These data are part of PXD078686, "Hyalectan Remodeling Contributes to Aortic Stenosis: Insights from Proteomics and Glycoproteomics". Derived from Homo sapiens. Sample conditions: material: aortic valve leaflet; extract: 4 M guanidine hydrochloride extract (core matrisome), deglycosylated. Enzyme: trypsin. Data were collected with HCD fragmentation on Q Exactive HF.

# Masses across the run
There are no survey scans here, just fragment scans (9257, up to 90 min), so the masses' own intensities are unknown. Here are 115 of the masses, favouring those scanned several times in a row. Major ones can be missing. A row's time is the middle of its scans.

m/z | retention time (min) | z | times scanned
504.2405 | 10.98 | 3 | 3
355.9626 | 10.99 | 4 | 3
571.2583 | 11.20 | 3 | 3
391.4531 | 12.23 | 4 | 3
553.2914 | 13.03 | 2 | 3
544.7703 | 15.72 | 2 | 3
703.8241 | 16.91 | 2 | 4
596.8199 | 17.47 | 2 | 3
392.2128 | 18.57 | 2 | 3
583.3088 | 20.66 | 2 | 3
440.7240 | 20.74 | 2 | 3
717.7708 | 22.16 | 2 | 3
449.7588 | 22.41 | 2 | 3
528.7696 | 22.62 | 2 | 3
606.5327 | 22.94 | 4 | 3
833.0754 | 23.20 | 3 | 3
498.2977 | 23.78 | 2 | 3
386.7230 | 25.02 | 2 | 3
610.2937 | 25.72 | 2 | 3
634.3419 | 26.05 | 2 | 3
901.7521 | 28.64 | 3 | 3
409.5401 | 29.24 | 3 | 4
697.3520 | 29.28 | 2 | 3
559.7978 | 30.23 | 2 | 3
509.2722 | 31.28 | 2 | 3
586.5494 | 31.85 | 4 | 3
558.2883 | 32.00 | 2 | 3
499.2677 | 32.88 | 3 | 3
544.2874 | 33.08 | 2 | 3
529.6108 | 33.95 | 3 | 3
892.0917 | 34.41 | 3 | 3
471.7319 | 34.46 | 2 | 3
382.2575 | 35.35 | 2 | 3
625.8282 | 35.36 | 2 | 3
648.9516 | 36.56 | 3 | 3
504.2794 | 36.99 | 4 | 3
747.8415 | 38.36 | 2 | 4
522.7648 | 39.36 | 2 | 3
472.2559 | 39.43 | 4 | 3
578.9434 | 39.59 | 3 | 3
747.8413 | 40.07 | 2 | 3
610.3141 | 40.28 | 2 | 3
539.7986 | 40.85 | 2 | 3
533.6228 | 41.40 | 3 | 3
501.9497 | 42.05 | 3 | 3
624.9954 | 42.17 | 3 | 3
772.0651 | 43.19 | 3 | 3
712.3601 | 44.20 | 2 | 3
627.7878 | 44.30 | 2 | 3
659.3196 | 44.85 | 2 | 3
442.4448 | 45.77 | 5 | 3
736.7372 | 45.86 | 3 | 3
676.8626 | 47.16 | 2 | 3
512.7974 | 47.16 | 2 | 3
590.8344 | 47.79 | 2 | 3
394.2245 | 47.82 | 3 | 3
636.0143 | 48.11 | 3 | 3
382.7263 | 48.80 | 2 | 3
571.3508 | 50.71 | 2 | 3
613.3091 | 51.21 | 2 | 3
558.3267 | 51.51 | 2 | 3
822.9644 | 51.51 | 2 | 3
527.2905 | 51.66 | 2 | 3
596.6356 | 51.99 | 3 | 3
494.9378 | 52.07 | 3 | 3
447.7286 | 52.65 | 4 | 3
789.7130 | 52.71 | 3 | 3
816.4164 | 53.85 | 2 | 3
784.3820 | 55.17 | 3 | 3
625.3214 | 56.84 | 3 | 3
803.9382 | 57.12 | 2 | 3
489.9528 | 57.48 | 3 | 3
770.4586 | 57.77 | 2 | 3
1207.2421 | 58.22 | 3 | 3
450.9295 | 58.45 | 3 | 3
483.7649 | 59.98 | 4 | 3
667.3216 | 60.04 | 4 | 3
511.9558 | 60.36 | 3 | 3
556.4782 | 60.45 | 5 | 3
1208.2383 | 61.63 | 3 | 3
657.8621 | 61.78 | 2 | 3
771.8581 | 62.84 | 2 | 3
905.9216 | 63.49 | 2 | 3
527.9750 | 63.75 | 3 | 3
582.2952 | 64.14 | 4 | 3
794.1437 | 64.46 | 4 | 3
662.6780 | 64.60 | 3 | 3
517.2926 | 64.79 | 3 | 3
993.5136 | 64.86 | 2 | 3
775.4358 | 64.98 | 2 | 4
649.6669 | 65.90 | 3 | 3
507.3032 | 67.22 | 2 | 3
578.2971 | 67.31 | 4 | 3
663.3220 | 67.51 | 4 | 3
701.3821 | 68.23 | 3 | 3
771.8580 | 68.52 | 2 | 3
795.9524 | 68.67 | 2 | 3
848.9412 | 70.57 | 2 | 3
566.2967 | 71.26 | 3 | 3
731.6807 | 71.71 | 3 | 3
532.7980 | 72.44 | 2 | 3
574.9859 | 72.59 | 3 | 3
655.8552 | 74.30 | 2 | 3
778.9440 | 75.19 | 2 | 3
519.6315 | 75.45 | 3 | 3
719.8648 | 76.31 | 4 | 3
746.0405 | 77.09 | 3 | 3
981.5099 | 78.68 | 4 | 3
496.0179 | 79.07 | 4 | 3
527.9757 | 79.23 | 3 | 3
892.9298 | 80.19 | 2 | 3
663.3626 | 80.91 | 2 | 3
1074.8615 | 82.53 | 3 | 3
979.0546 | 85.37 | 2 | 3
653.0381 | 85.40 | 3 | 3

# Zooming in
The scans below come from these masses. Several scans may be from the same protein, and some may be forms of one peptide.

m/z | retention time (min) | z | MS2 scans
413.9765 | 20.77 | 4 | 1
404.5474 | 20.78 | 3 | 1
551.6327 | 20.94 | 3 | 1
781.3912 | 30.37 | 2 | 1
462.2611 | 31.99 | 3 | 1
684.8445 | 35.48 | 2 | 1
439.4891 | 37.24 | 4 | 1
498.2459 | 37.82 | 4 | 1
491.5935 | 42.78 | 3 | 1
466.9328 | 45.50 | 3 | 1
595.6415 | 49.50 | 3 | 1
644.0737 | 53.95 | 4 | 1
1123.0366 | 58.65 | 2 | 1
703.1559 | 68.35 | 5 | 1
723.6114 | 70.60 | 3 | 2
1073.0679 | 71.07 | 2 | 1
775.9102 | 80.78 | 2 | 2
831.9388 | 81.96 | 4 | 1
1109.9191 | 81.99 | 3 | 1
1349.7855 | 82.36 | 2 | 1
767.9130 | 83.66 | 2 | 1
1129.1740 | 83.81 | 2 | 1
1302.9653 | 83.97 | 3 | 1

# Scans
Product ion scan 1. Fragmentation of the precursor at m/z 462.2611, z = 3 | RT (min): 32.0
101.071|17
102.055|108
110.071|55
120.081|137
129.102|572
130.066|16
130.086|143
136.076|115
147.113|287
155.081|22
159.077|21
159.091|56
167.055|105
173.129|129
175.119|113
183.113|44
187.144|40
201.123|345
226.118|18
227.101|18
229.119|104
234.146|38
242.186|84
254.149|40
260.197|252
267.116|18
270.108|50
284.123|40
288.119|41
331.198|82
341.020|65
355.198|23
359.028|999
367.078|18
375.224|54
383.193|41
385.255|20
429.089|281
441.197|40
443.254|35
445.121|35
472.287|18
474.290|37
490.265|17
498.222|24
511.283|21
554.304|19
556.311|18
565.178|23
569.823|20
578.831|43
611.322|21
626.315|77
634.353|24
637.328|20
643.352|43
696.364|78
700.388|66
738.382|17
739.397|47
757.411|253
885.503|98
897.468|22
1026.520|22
Peptide: VEGTLKGPEVDLK - 0.99
Peak labels:
- 102.055: immonium E
- 129.102: y1-H2O
- 130.086: y1-NH3
- 147.113: y1
- 201.123: a2
- 229.119: b2
- 242.186: y2-H2O
- 260.197: y2
- 270.108: internal-EGT-H2O
- 284.123: internal-GPE
- 288.119: internal-EGT
- 375.224: y3
- 383.193: internal-GPEV
- 441.197: internal-PEVD
- 443.254: y8++
- 474.290: y4
- 569.823: y11-H2O++
- 578.831: y11++
- 611.322: b12-NH3++
- 634.353: y12-H2O++
- 643.352: y12++
- 700.388: y6
- 739.397: y7-H2O
- 757.411: y7
- 885.503: y8

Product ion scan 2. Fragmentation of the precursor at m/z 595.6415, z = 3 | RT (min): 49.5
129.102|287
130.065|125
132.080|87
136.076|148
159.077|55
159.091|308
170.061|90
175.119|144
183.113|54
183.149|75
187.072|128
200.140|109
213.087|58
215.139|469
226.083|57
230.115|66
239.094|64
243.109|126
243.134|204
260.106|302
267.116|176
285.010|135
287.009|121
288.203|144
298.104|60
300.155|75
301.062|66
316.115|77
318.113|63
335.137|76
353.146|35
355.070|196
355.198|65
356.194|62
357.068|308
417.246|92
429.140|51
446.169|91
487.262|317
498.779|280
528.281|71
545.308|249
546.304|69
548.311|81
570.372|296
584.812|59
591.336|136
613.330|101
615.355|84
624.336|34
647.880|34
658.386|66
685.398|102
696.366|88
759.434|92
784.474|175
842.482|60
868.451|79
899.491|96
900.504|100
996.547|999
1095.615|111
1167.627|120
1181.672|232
Peptide: VEGEM[+15.9949]KVPDVDIRGPK - 0.90
Peak labels:
- 129.102: y1-H2O
- 298.104: internal-EGE-H2O
- 316.115: internal-EGE
- 498.779: y9++
- 548.311: y10++
- 570.372: y5
- 685.398: y6
- 696.366: internal-PDVDIR
- 784.474: y7
- 899.491: y8
- 996.547: y9
- 1095.615: y10

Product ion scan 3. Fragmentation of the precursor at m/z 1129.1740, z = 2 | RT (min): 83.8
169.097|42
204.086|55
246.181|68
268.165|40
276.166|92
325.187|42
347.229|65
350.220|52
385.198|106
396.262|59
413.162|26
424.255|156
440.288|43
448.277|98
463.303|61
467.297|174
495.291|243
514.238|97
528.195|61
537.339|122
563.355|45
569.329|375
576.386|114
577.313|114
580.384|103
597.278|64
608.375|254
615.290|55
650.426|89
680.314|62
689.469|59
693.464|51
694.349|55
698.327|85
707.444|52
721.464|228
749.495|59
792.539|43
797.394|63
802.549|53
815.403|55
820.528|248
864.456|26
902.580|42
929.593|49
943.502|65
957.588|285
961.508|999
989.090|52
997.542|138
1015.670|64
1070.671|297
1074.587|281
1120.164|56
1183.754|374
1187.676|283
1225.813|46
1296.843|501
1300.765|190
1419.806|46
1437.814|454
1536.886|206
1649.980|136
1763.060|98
Peptide: APLGGVILVHLIIPGLN[+0.9840]ETTVK via the M+2 peak - 0.80; or APLGGVILVHLIIPGLNETTVK via the M+3 peak - 0.10
Peak labels (best match):
- 169.097: b2
- 246.181: y2
- 268.165: internal-PLG
- 325.187: internal-PLGG
- 347.229: y3
- 350.220: internal-LVH
- 424.255: internal-PLGGV
- 448.277: y4
- 463.303: internal-ILVH
- 467.297: a6
- 495.291: b6
- 537.339: internal-PLGGVI
- 577.313: y5
- 580.384: a7
- 608.375: b7
- 693.464: a8
- 721.464: b8
- 792.539: a9
- 820.528: b9
- 929.593: a10
- 957.588: b10
- 1070.671: b11
- 1183.754: b12
- 1296.843: b13

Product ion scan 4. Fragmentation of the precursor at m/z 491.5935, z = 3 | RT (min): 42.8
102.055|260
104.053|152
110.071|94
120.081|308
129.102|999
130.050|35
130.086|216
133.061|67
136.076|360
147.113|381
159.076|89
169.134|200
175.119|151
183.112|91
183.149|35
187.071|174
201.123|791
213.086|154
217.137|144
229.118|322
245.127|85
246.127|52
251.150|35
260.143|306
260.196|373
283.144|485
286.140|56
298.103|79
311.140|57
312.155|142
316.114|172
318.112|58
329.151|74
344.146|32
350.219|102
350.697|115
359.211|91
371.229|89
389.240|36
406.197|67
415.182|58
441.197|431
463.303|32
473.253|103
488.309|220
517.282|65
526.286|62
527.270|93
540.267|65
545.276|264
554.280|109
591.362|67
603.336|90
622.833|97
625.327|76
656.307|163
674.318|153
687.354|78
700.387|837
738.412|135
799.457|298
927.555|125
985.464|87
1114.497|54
Peptide: VEGEMKVPDVEIK - 0.99
Peak labels:
- 102.055: immonium E
- 104.053: immonium M
- 129.102: y1-H2O
- 130.086: y1-NH3
- 147.113: y1
- 159.076: internal-EG-CO
- 187.071: internal-EG
- 201.123: a2
- 213.086: internal-PD
- 229.118: b2
- 260.143: internal-MK
- 260.196: y2
- 286.140: b3
- 298.103: internal-EGE-H2O
- 312.155: internal-VPD
- 316.114: internal-EGE
- 318.112: internal-GEM
- 329.151: b6-NH3++
- 344.146: internal-DVE
- 350.697: y6++
- 359.211: internal-MKV
- 371.229: y3-H2O
- 389.240: y3
- 415.182: b4
- 441.197: internal-PDVE
- 488.309: y4
- 554.280: internal-PDVEI
- 603.336: y5
- 622.833: y11++
- 656.307: b6-H2O
- 674.318: b6
- 687.354: y12++
- 700.387: y6
- 799.457: y7
- 927.555: y8
- 985.464: b9

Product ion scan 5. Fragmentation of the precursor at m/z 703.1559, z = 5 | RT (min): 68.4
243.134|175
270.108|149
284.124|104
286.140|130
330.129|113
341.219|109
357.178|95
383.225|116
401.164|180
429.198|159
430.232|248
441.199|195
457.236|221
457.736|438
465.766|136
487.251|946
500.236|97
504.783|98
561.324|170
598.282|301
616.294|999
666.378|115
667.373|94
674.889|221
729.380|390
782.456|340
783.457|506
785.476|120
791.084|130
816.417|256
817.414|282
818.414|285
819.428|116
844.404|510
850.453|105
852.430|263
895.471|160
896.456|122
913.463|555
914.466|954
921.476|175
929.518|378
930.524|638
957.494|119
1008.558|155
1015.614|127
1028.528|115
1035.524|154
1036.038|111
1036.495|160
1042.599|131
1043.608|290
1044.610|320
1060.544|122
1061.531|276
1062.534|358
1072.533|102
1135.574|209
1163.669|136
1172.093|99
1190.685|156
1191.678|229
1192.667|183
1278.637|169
Peptide: GEVDVDVPKLEGDLKGPHVDVSGPDIDIEGPEGK - 0.90
Peak labels:
- 270.108: internal-GPD
- 284.124: internal-EGP
- 286.140: b3
- 330.129: internal-DVD
- 401.164: b4
- 429.198: internal-VDVD
- 430.232: y4
- 441.199: internal-PDID
- 487.251: y5
- 500.236: b5
- 598.282: y6-H2O
- 616.294: y6
- 729.380: y7
- 817.414: b16-H2O++
- 844.404: y8
- 852.430: b25+++
- 921.476: b9-H2O
- 957.494: y9
- 1035.524: b10-NH3
- 1060.544: b31+++
- 1072.533: y10
- 1172.093: b23++
- 1278.637: y25-NH3++

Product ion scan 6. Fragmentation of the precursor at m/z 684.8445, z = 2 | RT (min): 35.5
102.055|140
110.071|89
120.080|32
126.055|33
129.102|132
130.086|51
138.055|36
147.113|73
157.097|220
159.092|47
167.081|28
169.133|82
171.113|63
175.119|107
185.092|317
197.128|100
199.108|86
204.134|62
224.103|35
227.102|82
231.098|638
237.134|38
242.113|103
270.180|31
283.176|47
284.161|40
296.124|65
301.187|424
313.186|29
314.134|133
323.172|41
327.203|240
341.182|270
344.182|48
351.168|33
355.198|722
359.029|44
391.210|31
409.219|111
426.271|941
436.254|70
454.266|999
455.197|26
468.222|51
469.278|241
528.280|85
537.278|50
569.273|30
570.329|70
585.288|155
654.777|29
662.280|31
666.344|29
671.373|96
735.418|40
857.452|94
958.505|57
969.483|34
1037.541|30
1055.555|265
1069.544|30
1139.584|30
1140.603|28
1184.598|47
Peptide: SPEPTWTTPAPGK - 0.99
Peak labels:
- 102.055: immonium E
- 129.102: y1-H2O
- 130.086: y1-NH3
- 147.113: y1
- 157.097: a2
- 159.092: immonium W
- 167.081: b2-H2O
- 185.092: b2
- 204.134: y2
- 283.176: y3-H2O
- 284.161: y3-NH3
- 296.124: b3-H2O
- 301.187: y3
- 314.134: b3
- 323.172: internal-PAPG
- 355.198: y4-NH3
- 469.278: y5
- 528.280: y10++
- 570.329: y6
- 671.373: y7
- 857.452: y8
- 958.505: y9
- 1037.541: y10-H2O
- 1055.555: y10
- 1184.598: y11

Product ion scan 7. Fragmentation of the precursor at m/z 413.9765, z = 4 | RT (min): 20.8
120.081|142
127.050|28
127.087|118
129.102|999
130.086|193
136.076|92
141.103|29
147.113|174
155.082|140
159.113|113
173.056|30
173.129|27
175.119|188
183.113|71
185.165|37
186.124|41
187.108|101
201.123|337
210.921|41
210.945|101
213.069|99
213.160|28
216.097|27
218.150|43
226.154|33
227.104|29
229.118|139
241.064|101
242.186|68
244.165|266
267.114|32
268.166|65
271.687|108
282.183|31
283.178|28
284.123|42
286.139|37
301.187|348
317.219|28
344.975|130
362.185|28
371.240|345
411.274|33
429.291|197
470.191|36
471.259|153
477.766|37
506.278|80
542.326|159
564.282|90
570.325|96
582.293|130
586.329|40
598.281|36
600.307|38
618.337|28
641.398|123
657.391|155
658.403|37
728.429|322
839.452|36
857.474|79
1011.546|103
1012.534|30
Peptide: VEGDLKGPEADIKGPK - 0.99
Peak labels:
- 129.102: y1-H2O
- 130.086: y1-NH3
- 147.113: y1
- 201.123: a2
- 226.154: y2-H2O
- 229.118: b2
- 244.165: y2
- 271.687: y5++
- 283.178: y3-H2O
- 284.123: internal-GPE
- 286.139: b3
- 301.187: y3
- 411.274: y4-H2O
- 477.766: y9++
- 506.278: y10++
- 570.325: y11++
- 657.391: y6
- 728.429: y7
- 857.474: y8
- 1011.546: y10

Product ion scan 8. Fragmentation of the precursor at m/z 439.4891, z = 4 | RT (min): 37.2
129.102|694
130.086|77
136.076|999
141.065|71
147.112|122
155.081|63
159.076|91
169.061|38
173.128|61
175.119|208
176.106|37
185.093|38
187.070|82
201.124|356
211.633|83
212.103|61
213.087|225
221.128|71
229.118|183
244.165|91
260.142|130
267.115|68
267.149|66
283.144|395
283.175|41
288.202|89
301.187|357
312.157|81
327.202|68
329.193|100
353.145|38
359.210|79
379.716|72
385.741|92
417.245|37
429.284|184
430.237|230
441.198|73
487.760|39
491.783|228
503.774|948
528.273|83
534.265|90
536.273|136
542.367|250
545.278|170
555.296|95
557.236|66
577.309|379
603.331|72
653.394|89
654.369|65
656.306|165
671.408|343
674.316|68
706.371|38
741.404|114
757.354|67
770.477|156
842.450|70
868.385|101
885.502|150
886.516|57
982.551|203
Relative to scan 4, this peptide measures about 282.17 Da heavier. Shared peaks include scan 4's b2, b6 and y1. Shifted by that mass: scan 4's y2 to 542.367 (y5 here), y3 to 671.408 (y6 here), y4 to 770.477 (y7 here), y5 to 885.502 (y8 here), y6 to 982.551 (y9 here).
Peptide: VEGEMKVPDVEIKGPK - 0.99
Peak labels:
- 129.102: y1-H2O
- 130.086: y1-NH3
- 147.112: y1
- 201.124: a2
- 229.118: b2
- 244.165: y2
- 283.175: y3-H2O
- 301.187: y3
- 312.157: internal-VPD
- 327.202: y6-H2O++
- 359.210: internal-MKV
- 385.741: y7++
- 429.284: y4
- 441.198: internal-PDVE
- 491.783: y9++
- 542.367: y5
- 653.394: y6-H2O
- 656.306: b6-H2O
- 671.408: y6
- 674.316: b6
- 770.477: y7
- 885.502: y8
- 982.551: y9

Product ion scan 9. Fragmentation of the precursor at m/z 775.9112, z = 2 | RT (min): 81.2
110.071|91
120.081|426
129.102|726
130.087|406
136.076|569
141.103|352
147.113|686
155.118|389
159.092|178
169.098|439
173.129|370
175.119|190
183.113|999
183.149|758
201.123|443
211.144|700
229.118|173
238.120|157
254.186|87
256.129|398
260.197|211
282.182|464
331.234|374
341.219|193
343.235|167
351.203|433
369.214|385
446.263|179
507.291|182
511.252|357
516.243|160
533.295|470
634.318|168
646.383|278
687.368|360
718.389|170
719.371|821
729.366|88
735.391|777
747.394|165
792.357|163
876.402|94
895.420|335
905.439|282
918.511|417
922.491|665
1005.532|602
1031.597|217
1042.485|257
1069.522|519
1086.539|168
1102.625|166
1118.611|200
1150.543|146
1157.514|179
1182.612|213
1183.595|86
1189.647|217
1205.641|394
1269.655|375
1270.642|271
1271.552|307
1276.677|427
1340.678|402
Peptide: LPASLM[+15.9949]FEISDALK - 0.99
Peak labels:
- 120.081: immonium F
- 129.102: y1-H2O
- 130.087: y1-NH3
- 141.103: internal-PA-CO
- 147.113: y1
- 169.098: internal-PA
- 173.129: internal-SL-CO
- 183.113: internal-SL-H2O
- 183.149: a2
- 201.123: internal-SL
- 211.144: b2
- 238.120: internal-PAS-H2O
- 254.186: a3
- 256.129: internal-PAS
- 260.197: y2
- 282.182: b3
- 331.234: y3
- 341.219: a4
- 351.203: b4-H2O
- 369.214: b4
- 446.263: y4
- 533.295: y5
- 646.383: y6
- 687.368: y13-CH4SO++
- 719.371: y13++
- 905.439: b8
- 922.491: y8
- 1005.532: y9-CH4SO
- 1069.522: y9
- 1118.611: y10-CH4SO
- 1182.612: y10
- 1205.641: y11-CH4SO
- 1269.655: y11
- 1276.677: y12-CH4SO
- 1340.678: y12

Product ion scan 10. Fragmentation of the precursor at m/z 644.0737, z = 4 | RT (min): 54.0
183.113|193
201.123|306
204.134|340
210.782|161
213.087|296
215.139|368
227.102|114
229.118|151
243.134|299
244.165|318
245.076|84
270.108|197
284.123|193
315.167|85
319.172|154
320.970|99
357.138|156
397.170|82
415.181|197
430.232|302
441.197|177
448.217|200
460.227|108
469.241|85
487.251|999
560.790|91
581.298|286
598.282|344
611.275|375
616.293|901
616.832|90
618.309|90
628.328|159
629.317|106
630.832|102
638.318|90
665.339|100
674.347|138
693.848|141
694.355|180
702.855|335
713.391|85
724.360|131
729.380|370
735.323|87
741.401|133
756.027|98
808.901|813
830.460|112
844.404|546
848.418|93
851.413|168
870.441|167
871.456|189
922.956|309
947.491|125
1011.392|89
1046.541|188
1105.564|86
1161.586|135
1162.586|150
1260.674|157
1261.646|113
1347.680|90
Relative to scan 5, the neutral mass is about 938.48 Da lighter. The peaks in common include scan 5's y4, y5, y6, y7 and y8. Shifted by that mass, divided by the ion's charge: scan 5's b23++ to 702.855 (b14++ here).
Peptide: LEGDLKGPHVDVSGPDIDIEGPEGK - 0.99
Peak labels:
- 201.123: internal-DL-CO
- 204.134: y2
- 213.087: internal-PD
- 215.139: a2
- 227.102: internal-PE
- 229.118: internal-DL
- 243.134: b2
- 270.108: internal-GPD
- 284.123: internal-EGP
- 315.167: y3-H2O
- 357.138: internal-SGPD
- 397.170: b4-H2O
- 415.181: b4
- 430.232: y4
- 441.197: internal-PDID
- 469.241: y5-H2O
- 487.251: y5
- 581.298: b11++
- 598.282: y6-H2O
- 616.293: y6
- 630.832: b12++
- 665.339: b13-H2O++
- 674.347: b13++
- 693.848: b14-H2O++
- 694.355: b14-NH3++
- 702.855: b14++
- 713.391: b7
- 729.380: y7
- 808.901: b16++
- 844.404: y8
- 922.956: b18++
- 947.491: b9
- 1161.586: b11
- 1162.586: b11 isotope
- 1260.674: b12
- 1347.680: b13

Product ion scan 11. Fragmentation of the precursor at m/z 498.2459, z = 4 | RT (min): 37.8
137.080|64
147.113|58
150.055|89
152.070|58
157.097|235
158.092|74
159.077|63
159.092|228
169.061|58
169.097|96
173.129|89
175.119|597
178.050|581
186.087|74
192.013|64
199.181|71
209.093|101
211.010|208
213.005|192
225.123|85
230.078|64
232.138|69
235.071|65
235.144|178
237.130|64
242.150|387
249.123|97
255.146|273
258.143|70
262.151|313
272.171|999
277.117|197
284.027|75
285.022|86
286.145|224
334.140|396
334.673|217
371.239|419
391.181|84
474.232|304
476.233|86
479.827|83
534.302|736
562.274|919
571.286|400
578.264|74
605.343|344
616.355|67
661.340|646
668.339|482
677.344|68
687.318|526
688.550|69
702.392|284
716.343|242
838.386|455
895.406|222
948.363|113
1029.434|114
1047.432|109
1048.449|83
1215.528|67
Peptide: IQSTYDQDHTVPAYVPR - 0.90
Peak labels:
- 158.092: y1-NH3
- 175.119: y1
- 225.123: b2-NH3
- 242.150: b2
- 255.146: y2-NH3
- 272.171: y2
- 371.239: y3
- 534.302: y4
- 605.343: y5
- 702.392: y6

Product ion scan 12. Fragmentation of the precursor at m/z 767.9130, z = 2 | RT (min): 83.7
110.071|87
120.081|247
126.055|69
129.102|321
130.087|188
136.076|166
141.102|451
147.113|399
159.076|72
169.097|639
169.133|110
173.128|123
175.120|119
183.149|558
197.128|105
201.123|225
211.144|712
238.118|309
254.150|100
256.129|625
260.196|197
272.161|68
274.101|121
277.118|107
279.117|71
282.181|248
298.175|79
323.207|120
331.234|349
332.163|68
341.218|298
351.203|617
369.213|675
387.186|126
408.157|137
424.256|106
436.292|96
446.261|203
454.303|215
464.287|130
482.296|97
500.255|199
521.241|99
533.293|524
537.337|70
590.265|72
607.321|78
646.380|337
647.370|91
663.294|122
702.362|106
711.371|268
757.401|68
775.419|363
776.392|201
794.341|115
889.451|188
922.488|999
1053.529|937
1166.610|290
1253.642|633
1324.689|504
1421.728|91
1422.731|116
Compared with scan 9, the neutral mass is about 16.00 Da lighter. The peaks in common include scan 9's b4, y1, y2, y3, y4, y5, y6 and y8. Moved by the same mass: that scan's b8 to 889.451, y9 to 1053.529, y10 to 1166.610, y11 to 1253.642, y12 to 1324.689.
Peptide: LPASLMFEISDALK - 0.99
Peak labels:
- 120.081: immonium F
- 129.102: y1-H2O
- 130.087: y1-NH3
- 141.102: internal-PA-CO
- 147.113: y1
- 159.076: internal-AS
- 169.097: internal-PA
- 173.128: internal-SL-CO
- 183.149: a2
- 201.123: internal-SL
- 211.144: b2
- 238.118: internal-PAS-H2O
- 254.150: internal-ASL-H2O
- 256.129: internal-PAS
- 260.196: y2
- 272.161: internal-ASL
- 274.101: internal-SDA
- 277.118: internal-FE
- 279.117: internal-MF
- 282.181: b3
- 331.234: y3
- 332.163: internal-SLM
- 341.218: a4
- 351.203: b4-H2O
- 369.213: b4
- 387.186: internal-ISDA
- 408.157: internal-MFE
- 446.261: y4
- 454.303: a5
- 464.287: b5-H2O
- 482.296: b5
- 500.255: internal-PASLM
- 521.241: internal-LMFE
- 533.293: y5
- 646.380: y6
- 702.362: y13-H2O++
- 711.371: y13++
- 775.419: y7
- 889.451: b8
- 922.488: y8
- 1053.529: y9
- 1166.610: y10
- 1253.642: y11
- 1324.689: y12
- 1421.728: y13
- 1422.731: y13 isotope

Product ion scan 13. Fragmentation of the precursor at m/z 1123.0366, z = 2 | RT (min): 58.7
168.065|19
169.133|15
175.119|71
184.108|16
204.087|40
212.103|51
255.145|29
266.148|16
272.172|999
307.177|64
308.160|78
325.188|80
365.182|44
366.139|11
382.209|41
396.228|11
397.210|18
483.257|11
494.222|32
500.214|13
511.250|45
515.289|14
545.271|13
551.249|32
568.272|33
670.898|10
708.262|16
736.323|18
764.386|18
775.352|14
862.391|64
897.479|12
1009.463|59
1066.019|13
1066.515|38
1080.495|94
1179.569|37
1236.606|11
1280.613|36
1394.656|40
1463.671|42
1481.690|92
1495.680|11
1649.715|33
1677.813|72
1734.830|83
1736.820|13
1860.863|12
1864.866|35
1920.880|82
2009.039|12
Peptide: NPLGEGPVSNTVAFSTESADPR - 0.99
Peak labels:
- 175.119: y1
- 184.108: a2
- 212.103: b2
- 255.145: y2-NH3
- 272.172: y2
- 307.177: b3-H2O
- 308.160: b3-NH3
- 325.188: b3
- 365.182: b4-NH3
- 382.209: b4
- 397.210: internal-PLGE
- 483.257: a5
- 494.222: b5-NH3
- 511.250: b5
- 545.271: y5
- 551.249: b6-NH3
- 568.272: b6
- 775.352: y7
- 862.391: y8
- 1009.463: y9
- 1066.019: y21++
- 1066.515: b11
- 1080.495: y10
- 1179.569: y11
- 1280.613: y12
- 1394.656: y13
- 1463.671: y14-H2O
- 1481.690: y14
- 1677.813: y16
- 1734.830: y17
- 1920.880: y19

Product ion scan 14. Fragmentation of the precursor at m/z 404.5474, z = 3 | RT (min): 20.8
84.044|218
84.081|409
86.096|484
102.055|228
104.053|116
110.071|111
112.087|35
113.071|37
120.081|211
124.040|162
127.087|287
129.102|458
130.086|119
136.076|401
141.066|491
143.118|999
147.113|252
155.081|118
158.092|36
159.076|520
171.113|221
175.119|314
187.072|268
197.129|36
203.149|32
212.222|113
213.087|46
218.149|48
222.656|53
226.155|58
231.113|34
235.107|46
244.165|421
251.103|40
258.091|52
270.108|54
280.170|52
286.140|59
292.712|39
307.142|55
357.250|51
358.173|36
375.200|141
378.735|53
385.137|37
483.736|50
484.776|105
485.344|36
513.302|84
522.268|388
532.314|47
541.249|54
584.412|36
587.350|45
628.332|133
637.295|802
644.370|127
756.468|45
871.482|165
Peptide: GEGPDGDVKLPK - 0.99
Peak labels:
- 84.044: immonium E-H2O
- 84.081: immonium K-NH3
- 86.096: immonium L/I
- 102.055: immonium E
- 129.102: y1-H2O
- 130.086: y1-NH3
- 147.113: y1
- 159.076: a2
- 187.072: b2
- 226.155: y2-H2O
- 244.165: y2
- 270.108: internal-GPD
- 292.712: y5++
- 357.250: y3
- 378.735: y7++
- 385.137: internal-PDGD
- 484.776: y9++
- 485.344: y4
- 584.412: y5
- 756.468: y7
- 871.482: y8

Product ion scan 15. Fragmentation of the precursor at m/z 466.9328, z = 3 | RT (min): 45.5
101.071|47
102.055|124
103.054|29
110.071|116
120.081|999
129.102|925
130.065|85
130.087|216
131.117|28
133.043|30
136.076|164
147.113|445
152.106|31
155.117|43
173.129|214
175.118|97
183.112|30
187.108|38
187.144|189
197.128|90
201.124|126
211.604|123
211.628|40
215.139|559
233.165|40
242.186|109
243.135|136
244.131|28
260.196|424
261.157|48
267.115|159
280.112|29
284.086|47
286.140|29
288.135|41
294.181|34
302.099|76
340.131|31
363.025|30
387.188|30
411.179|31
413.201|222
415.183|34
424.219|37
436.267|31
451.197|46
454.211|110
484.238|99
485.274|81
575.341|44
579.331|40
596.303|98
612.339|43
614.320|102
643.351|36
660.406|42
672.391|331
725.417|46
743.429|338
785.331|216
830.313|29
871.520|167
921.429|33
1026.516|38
Peptide: LEGDIKAPSLDIK - 0.99
Peak labels:
- 102.055: immonium E
- 129.102: y1-H2O
- 130.087: y1-NH3
- 147.113: y1
- 215.139: a2
- 242.186: y2-H2O
- 243.135: b2
- 260.196: y2
- 284.086: internal-EGD-H2O
- 286.140: internal-GDI
- 302.099: internal-EGD
- 387.188: a4
- 413.201: internal-PSLD
- 415.183: b4
- 436.267: y8++
- 575.341: y5
- 643.351: y12++
- 672.391: y6
- 725.417: y7-H2O
- 743.429: y7
- 871.520: y8

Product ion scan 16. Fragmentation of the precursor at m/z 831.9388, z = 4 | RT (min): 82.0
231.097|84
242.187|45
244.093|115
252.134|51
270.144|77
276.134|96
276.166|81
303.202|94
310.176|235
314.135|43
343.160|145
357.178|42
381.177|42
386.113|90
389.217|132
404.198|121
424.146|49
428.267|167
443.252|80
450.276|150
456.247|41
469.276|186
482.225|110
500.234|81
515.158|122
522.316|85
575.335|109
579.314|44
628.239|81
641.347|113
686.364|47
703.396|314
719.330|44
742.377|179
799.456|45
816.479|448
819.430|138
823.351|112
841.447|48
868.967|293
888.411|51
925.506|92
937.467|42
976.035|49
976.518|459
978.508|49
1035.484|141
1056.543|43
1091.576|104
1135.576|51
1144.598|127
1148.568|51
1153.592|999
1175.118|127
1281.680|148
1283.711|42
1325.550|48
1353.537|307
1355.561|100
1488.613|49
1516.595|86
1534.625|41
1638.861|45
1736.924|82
Peptide: KWIFQIC[+57.0215]PATETIVENLKPNTVYEFGVK - 0.99
Peak labels:
- 231.097: internal-TE
- 242.187: internal-LK
- 244.093: internal-EN
- 252.134: internal-PAT-H2O
- 270.144: internal-PAT
- 276.134: internal-FQ
- 303.202: y3
- 343.160: internal-VEN
- 357.178: internal-ENL
- 389.217: internal-IFQ
- 428.267: b3
- 443.252: internal-ETIV
- 450.276: y4
- 456.247: internal-IVEN
- 500.234: internal-PATET
- 575.335: b4
- 579.314: y5
- 641.347: y11++
- 686.364: b5-NH3
- 703.396: b5
- 742.377: y6
- 799.456: b6-NH3
- 816.479: b6
- 819.430: y14++
- 841.447: y7
- 868.967: y15++
- 925.506: y16++
- 976.035: y17++
- 976.518: b7
- 1056.543: y9
- 1135.576: y10-H2O
- 1144.598: b9
- 1153.592: y10
- 1175.118: y21++
- 1281.680: y11
- 1736.924: y15

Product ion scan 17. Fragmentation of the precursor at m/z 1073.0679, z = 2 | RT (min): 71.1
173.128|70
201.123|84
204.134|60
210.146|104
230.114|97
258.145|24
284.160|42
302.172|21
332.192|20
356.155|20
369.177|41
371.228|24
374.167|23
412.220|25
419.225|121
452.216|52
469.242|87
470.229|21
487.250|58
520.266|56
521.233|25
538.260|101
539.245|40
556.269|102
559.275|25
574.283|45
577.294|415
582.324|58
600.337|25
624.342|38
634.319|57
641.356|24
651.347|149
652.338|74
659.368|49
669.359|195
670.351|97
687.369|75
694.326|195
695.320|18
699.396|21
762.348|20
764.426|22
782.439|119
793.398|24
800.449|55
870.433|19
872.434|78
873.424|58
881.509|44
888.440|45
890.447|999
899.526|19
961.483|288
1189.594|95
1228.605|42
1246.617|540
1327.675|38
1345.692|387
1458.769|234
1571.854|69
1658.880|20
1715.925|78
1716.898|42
Peptide: unassigned

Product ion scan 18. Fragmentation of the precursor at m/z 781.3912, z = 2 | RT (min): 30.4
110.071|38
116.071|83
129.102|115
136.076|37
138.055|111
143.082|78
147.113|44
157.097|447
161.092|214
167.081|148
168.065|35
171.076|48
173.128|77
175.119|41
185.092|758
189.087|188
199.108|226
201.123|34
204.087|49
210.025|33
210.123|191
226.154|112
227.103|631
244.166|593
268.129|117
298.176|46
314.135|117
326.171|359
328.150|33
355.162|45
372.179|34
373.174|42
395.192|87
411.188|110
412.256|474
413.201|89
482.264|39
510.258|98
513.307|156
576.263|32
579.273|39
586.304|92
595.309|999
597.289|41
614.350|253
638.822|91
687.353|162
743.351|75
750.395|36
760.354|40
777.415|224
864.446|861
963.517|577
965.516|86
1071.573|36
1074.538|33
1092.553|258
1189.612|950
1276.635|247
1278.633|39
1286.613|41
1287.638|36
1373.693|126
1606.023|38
Peptide: TSPSPEVSYTTPAPK - 0.99
Peak labels:
- 129.102: y1-H2O
- 136.076: immonium Y
- 147.113: y1
- 157.097: internal-SP-CO
- 161.092: a2
- 167.081: internal-SP-H2O
- 171.076: b2-H2O
- 185.092: internal-SP
- 189.087: b2
- 199.108: internal-TP
- 226.154: y2-H2O
- 227.103: internal-PE
- 244.166: y2
- 268.129: b3-H2O
- 298.176: y3-NH3
- 314.135: internal-SPE
- 326.171: internal-PEV
- 355.162: b4-H2O
- 373.174: b4
- 411.188: internal-PSPE
- 412.256: y4
- 413.201: internal-SPEV
- 482.264: y9++
- 510.258: internal-PSPEV
- 513.307: y5
- 576.263: internal-PEVSY
- 586.304: y11-H2O++
- 595.309: y11++
- 597.289: internal-PSPEVS
- 614.350: y6
- 638.822: y12++
- 687.353: y13++
- 777.415: y7
- 864.446: y8
- 963.517: y9
- 1074.538: y10-H2O
- 1092.553: y10
- 1189.612: y11
- 1276.635: y12
- 1373.693: y13

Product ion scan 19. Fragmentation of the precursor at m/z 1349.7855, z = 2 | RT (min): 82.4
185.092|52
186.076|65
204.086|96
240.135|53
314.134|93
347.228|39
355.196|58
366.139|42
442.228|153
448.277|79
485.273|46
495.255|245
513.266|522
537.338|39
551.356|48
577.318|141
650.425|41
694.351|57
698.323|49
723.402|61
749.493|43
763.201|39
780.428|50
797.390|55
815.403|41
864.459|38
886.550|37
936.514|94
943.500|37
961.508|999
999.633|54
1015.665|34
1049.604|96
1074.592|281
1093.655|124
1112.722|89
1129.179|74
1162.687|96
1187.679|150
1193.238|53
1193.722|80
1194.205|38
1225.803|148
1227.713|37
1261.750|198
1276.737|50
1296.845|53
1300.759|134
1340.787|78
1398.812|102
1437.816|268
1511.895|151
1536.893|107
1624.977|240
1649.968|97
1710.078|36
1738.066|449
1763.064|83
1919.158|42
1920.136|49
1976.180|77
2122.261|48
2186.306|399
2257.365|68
Peptide: SPEKAPLGGVILVHLIIPGLN[+0.9840]ETTVK via the M+2 peak - 0.80; or SPEKAPLGGVILVHLIIPGLNETTVK via the M+3 peak - 0.05
Peak labels (best match):
- 185.092: b2
- 314.134: b3
- 347.228: y3
- 355.196: internal-PEK
- 442.228: b4
- 448.277: y4
- 485.273: a5
- 495.255: b5-H2O
- 513.266: b5
- 537.338: internal-PLGGVI
- 577.318: y5
- 723.402: b7
- 780.428: b8
- 936.514: b10
- 1049.604: b11
- 1162.687: b12
- 1261.750: b13
- 1398.812: b14
- 1511.895: b15
- 1624.977: b16
- 1738.066: b17

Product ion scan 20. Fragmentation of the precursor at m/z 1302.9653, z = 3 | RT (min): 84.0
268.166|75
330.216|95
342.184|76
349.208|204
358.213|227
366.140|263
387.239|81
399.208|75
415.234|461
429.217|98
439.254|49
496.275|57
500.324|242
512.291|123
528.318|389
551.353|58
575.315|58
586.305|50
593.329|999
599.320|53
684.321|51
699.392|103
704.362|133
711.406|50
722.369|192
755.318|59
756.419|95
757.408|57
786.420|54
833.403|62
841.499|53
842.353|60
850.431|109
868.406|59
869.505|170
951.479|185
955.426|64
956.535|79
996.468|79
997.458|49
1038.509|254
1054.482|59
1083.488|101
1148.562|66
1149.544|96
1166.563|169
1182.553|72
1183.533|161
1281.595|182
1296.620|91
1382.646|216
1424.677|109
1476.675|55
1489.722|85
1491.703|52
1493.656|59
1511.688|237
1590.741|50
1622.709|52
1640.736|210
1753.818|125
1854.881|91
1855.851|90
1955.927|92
Peptide: GIPFIPMISPSPSQEELQTTLEETDQSTQEPFTTK - 0.99
Peak labels:
- 268.166: b3
- 342.184: internal-IPM
- 349.208: y3
- 358.213: internal-IPF
- 387.239: a4
- 415.234: b4
- 429.217: internal-PMIS
- 496.275: y4
- 500.324: a5
- 528.318: b5
- 575.315: y5-H2O
- 586.305: internal-PFIPM
- 593.329: y5
- 684.321: internal-PSQEEL
- 699.392: internal-PFIPMI
- 704.362: y6-H2O
- 722.369: y6
- 756.419: b7
- 833.403: y7-NH3
- 841.499: a8
- 850.431: y7
- 868.406: y15-H2O++
- 869.505: b8
- 951.479: y8
- 956.535: b9
- 1038.509: y9
- 1148.562: y10-H2O
- 1149.544: y10-NH3
- 1166.563: y10
- 1281.595: y11
- 1382.646: y12
- 1511.688: y13
- 1622.709: y14-H2O
- 1640.736: y14
- 1753.818: y15
- 1854.881: y16
- 1955.927: y17

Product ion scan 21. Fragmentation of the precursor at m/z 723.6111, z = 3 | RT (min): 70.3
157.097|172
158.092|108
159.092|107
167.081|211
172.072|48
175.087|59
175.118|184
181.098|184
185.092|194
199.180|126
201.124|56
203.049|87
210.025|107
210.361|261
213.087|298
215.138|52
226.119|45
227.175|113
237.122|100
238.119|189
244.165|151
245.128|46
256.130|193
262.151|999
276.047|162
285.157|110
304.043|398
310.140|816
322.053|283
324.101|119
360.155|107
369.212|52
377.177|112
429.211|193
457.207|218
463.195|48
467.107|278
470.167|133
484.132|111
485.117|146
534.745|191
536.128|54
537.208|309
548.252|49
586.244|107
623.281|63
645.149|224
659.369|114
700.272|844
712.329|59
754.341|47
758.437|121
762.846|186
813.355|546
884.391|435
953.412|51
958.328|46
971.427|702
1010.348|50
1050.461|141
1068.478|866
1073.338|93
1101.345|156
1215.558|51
Peptide: no reliable match

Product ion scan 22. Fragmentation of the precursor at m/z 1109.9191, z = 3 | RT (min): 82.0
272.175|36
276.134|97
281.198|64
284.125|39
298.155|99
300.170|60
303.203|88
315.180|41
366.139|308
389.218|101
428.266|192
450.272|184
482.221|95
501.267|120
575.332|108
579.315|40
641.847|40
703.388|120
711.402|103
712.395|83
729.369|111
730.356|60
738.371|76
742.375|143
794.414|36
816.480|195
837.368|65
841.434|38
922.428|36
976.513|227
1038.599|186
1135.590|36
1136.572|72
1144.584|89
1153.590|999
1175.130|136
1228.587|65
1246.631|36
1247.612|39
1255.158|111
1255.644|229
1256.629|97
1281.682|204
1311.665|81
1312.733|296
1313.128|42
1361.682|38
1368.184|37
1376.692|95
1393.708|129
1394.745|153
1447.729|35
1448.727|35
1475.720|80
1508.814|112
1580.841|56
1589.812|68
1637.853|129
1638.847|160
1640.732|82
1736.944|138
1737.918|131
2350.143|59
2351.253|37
Peptide: KWIFQIC[+57.0215]PATETIVENLKPNTVYEFGVK via the M+3 peak - 0.99
Peak labels:
- 272.175: internal-WI-CO
- 276.134: internal-FQ
- 298.155: b2-NH3
- 300.170: internal-WI
- 303.203: y3
- 315.180: b2
- 389.218: internal-IFQ
- 428.266: b3
- 450.272: y4
- 575.332: b4
- 579.315: y5
- 703.388: b5
- 729.369: b12-H2O++
- 738.371: b12++
- 742.375: y6
- 816.480: b6
- 841.434: y7
- 976.513: b7
- 1135.590: y10-H2O
- 1136.572: y10-NH3
- 1144.584: b9
- 1153.590: y10
- 1175.130: y21++
- 1246.631: y22-NH3++
- 1255.158: y22++
- 1281.682: y11
- 1311.665: y23++
- 1394.745: y12
- 1475.720: b12
- 1508.814: y13
- 1580.841: b27-H2O++
- 1589.812: b27++
- 1637.853: y14
- 1638.847: y14 isotope
- 1736.944: y15

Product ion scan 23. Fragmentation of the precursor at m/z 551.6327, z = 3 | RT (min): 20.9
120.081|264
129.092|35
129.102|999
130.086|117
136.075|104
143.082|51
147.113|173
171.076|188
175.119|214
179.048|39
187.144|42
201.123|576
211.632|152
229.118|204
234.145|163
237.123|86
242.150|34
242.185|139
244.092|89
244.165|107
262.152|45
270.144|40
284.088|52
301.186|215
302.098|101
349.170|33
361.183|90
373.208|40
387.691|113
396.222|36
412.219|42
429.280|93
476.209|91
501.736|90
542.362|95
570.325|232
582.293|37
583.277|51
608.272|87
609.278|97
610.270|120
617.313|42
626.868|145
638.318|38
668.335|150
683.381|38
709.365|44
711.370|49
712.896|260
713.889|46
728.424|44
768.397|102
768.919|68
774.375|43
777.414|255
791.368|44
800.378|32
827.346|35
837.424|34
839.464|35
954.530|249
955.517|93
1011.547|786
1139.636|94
The same neutral mass as scan 7, at another charge and at about the same time. Recurring here: scan 7's b2, y1, y2, y3, y7, y10 and y11++.
Peptide: VEGDLKGPEADIKGPK - 0.99
Peak labels:
- 129.102: y1-H2O
- 130.086: y1-NH3
- 147.113: y1
- 201.123: a2
- 229.118: b2
- 242.185: internal-LK
- 244.165: y2
- 284.088: internal-EGD-H2O
- 301.186: y3
- 302.098: internal-EGD
- 412.219: internal-KGPE
- 429.280: y4
- 542.362: y5
- 570.325: y11++
- 626.868: y12++
- 668.335: b13-NH3++
- 712.896: y14++
- 728.424: y7
- 768.397: y15-H2O++
- 777.414: y15++
- 839.464: y8-H2O
- 954.530: y9
- 1011.547: y10
- 1139.636: y11

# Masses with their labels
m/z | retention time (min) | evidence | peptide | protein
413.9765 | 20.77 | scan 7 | VEGDLKGPEADIKGPK | AHNAK
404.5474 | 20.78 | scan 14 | GEGPDGDVKLPK | AHNAK
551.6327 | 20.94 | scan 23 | VEGDLKGPEADIKGPK | AHNAK
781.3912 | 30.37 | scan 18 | TSPSPEVSYTTPAPK | ABI3BP
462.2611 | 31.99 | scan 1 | VEGTLKGPEVDLK | AHNAK
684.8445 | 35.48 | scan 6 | SPEPTWTTPAPGK | ABI3BP
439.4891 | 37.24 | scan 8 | VEGEMKVPDVEIKGPK | AHNAK
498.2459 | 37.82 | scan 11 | IQSTYDQDHTVPAYVPR | ABI3BP
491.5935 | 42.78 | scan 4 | VEGEMKVPDVEIK | AHNAK
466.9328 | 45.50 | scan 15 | LEGDIKAPSLDIK | AHNAK
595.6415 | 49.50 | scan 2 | VEGEM[+15.9949]KVPDVDIRGPK | AHNAK
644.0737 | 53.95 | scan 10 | LEGDLKGPHVDVSGPDIDIEGPEGK | AHNAK
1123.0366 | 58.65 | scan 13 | NPLGEGPVSNTVAFSTESADPR | ABI3BP
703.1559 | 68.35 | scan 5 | GEVDVDVPKLEGDLKGPHVDVSGPDIDIEGPEGK | AHNAK
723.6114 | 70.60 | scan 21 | not assigned | -
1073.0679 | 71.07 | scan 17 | not assigned | -
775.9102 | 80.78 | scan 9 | LPASLM[+15.9949]FEISDALK | ABI3BP
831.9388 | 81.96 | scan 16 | KWIFQIC[+57.0215]PATETIVENLKPNTVYEFGVK | ABI3BP
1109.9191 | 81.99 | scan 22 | KWIFQIC[+57.0215]PATETIVENLKPNTVYEFGVK via the M+3 peak | ABI3BP
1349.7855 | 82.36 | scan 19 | SPEKAPLGGVILVHLIIPGLN[+0.9840]ETTVK via the M+2 peak (uncertain) | ABI3BP
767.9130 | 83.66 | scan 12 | LPASLMFEISDALK | ABI3BP
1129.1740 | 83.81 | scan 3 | APLGGVILVHLIIPGLN[+0.9840]ETTVK via the M+2 peak (uncertain) | ABI3BP
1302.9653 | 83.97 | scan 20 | GIPFIPMISPSPSQEELQTTLEETDQSTQEPFTTK | ABI3BP

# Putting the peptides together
- Scans 1, 2, 4, 5, 7, 8, 10, 14, 15 and 23: 9 peptides of Neuroblast differentiation-associated protein AHNAK (AHNAK, Q09666). These scans cover residues 1220-1235, 2209-2224, 2402-2435, 2653-2664, 3318-3330, 4746-4761 and 4874-4886 of its 5890 residues.
- Scans 3, 6, 9, 11, 12, 13, 16, 18, 19, 20 and 22: 9 peptides of Target of Nesh-SH3 (ABI3BP, Q7Z7G0). These scans cover residues 168-195, 222-238, 261-300, 492-504, 564-578, 602-636 and 908-929 of its 1068 residues.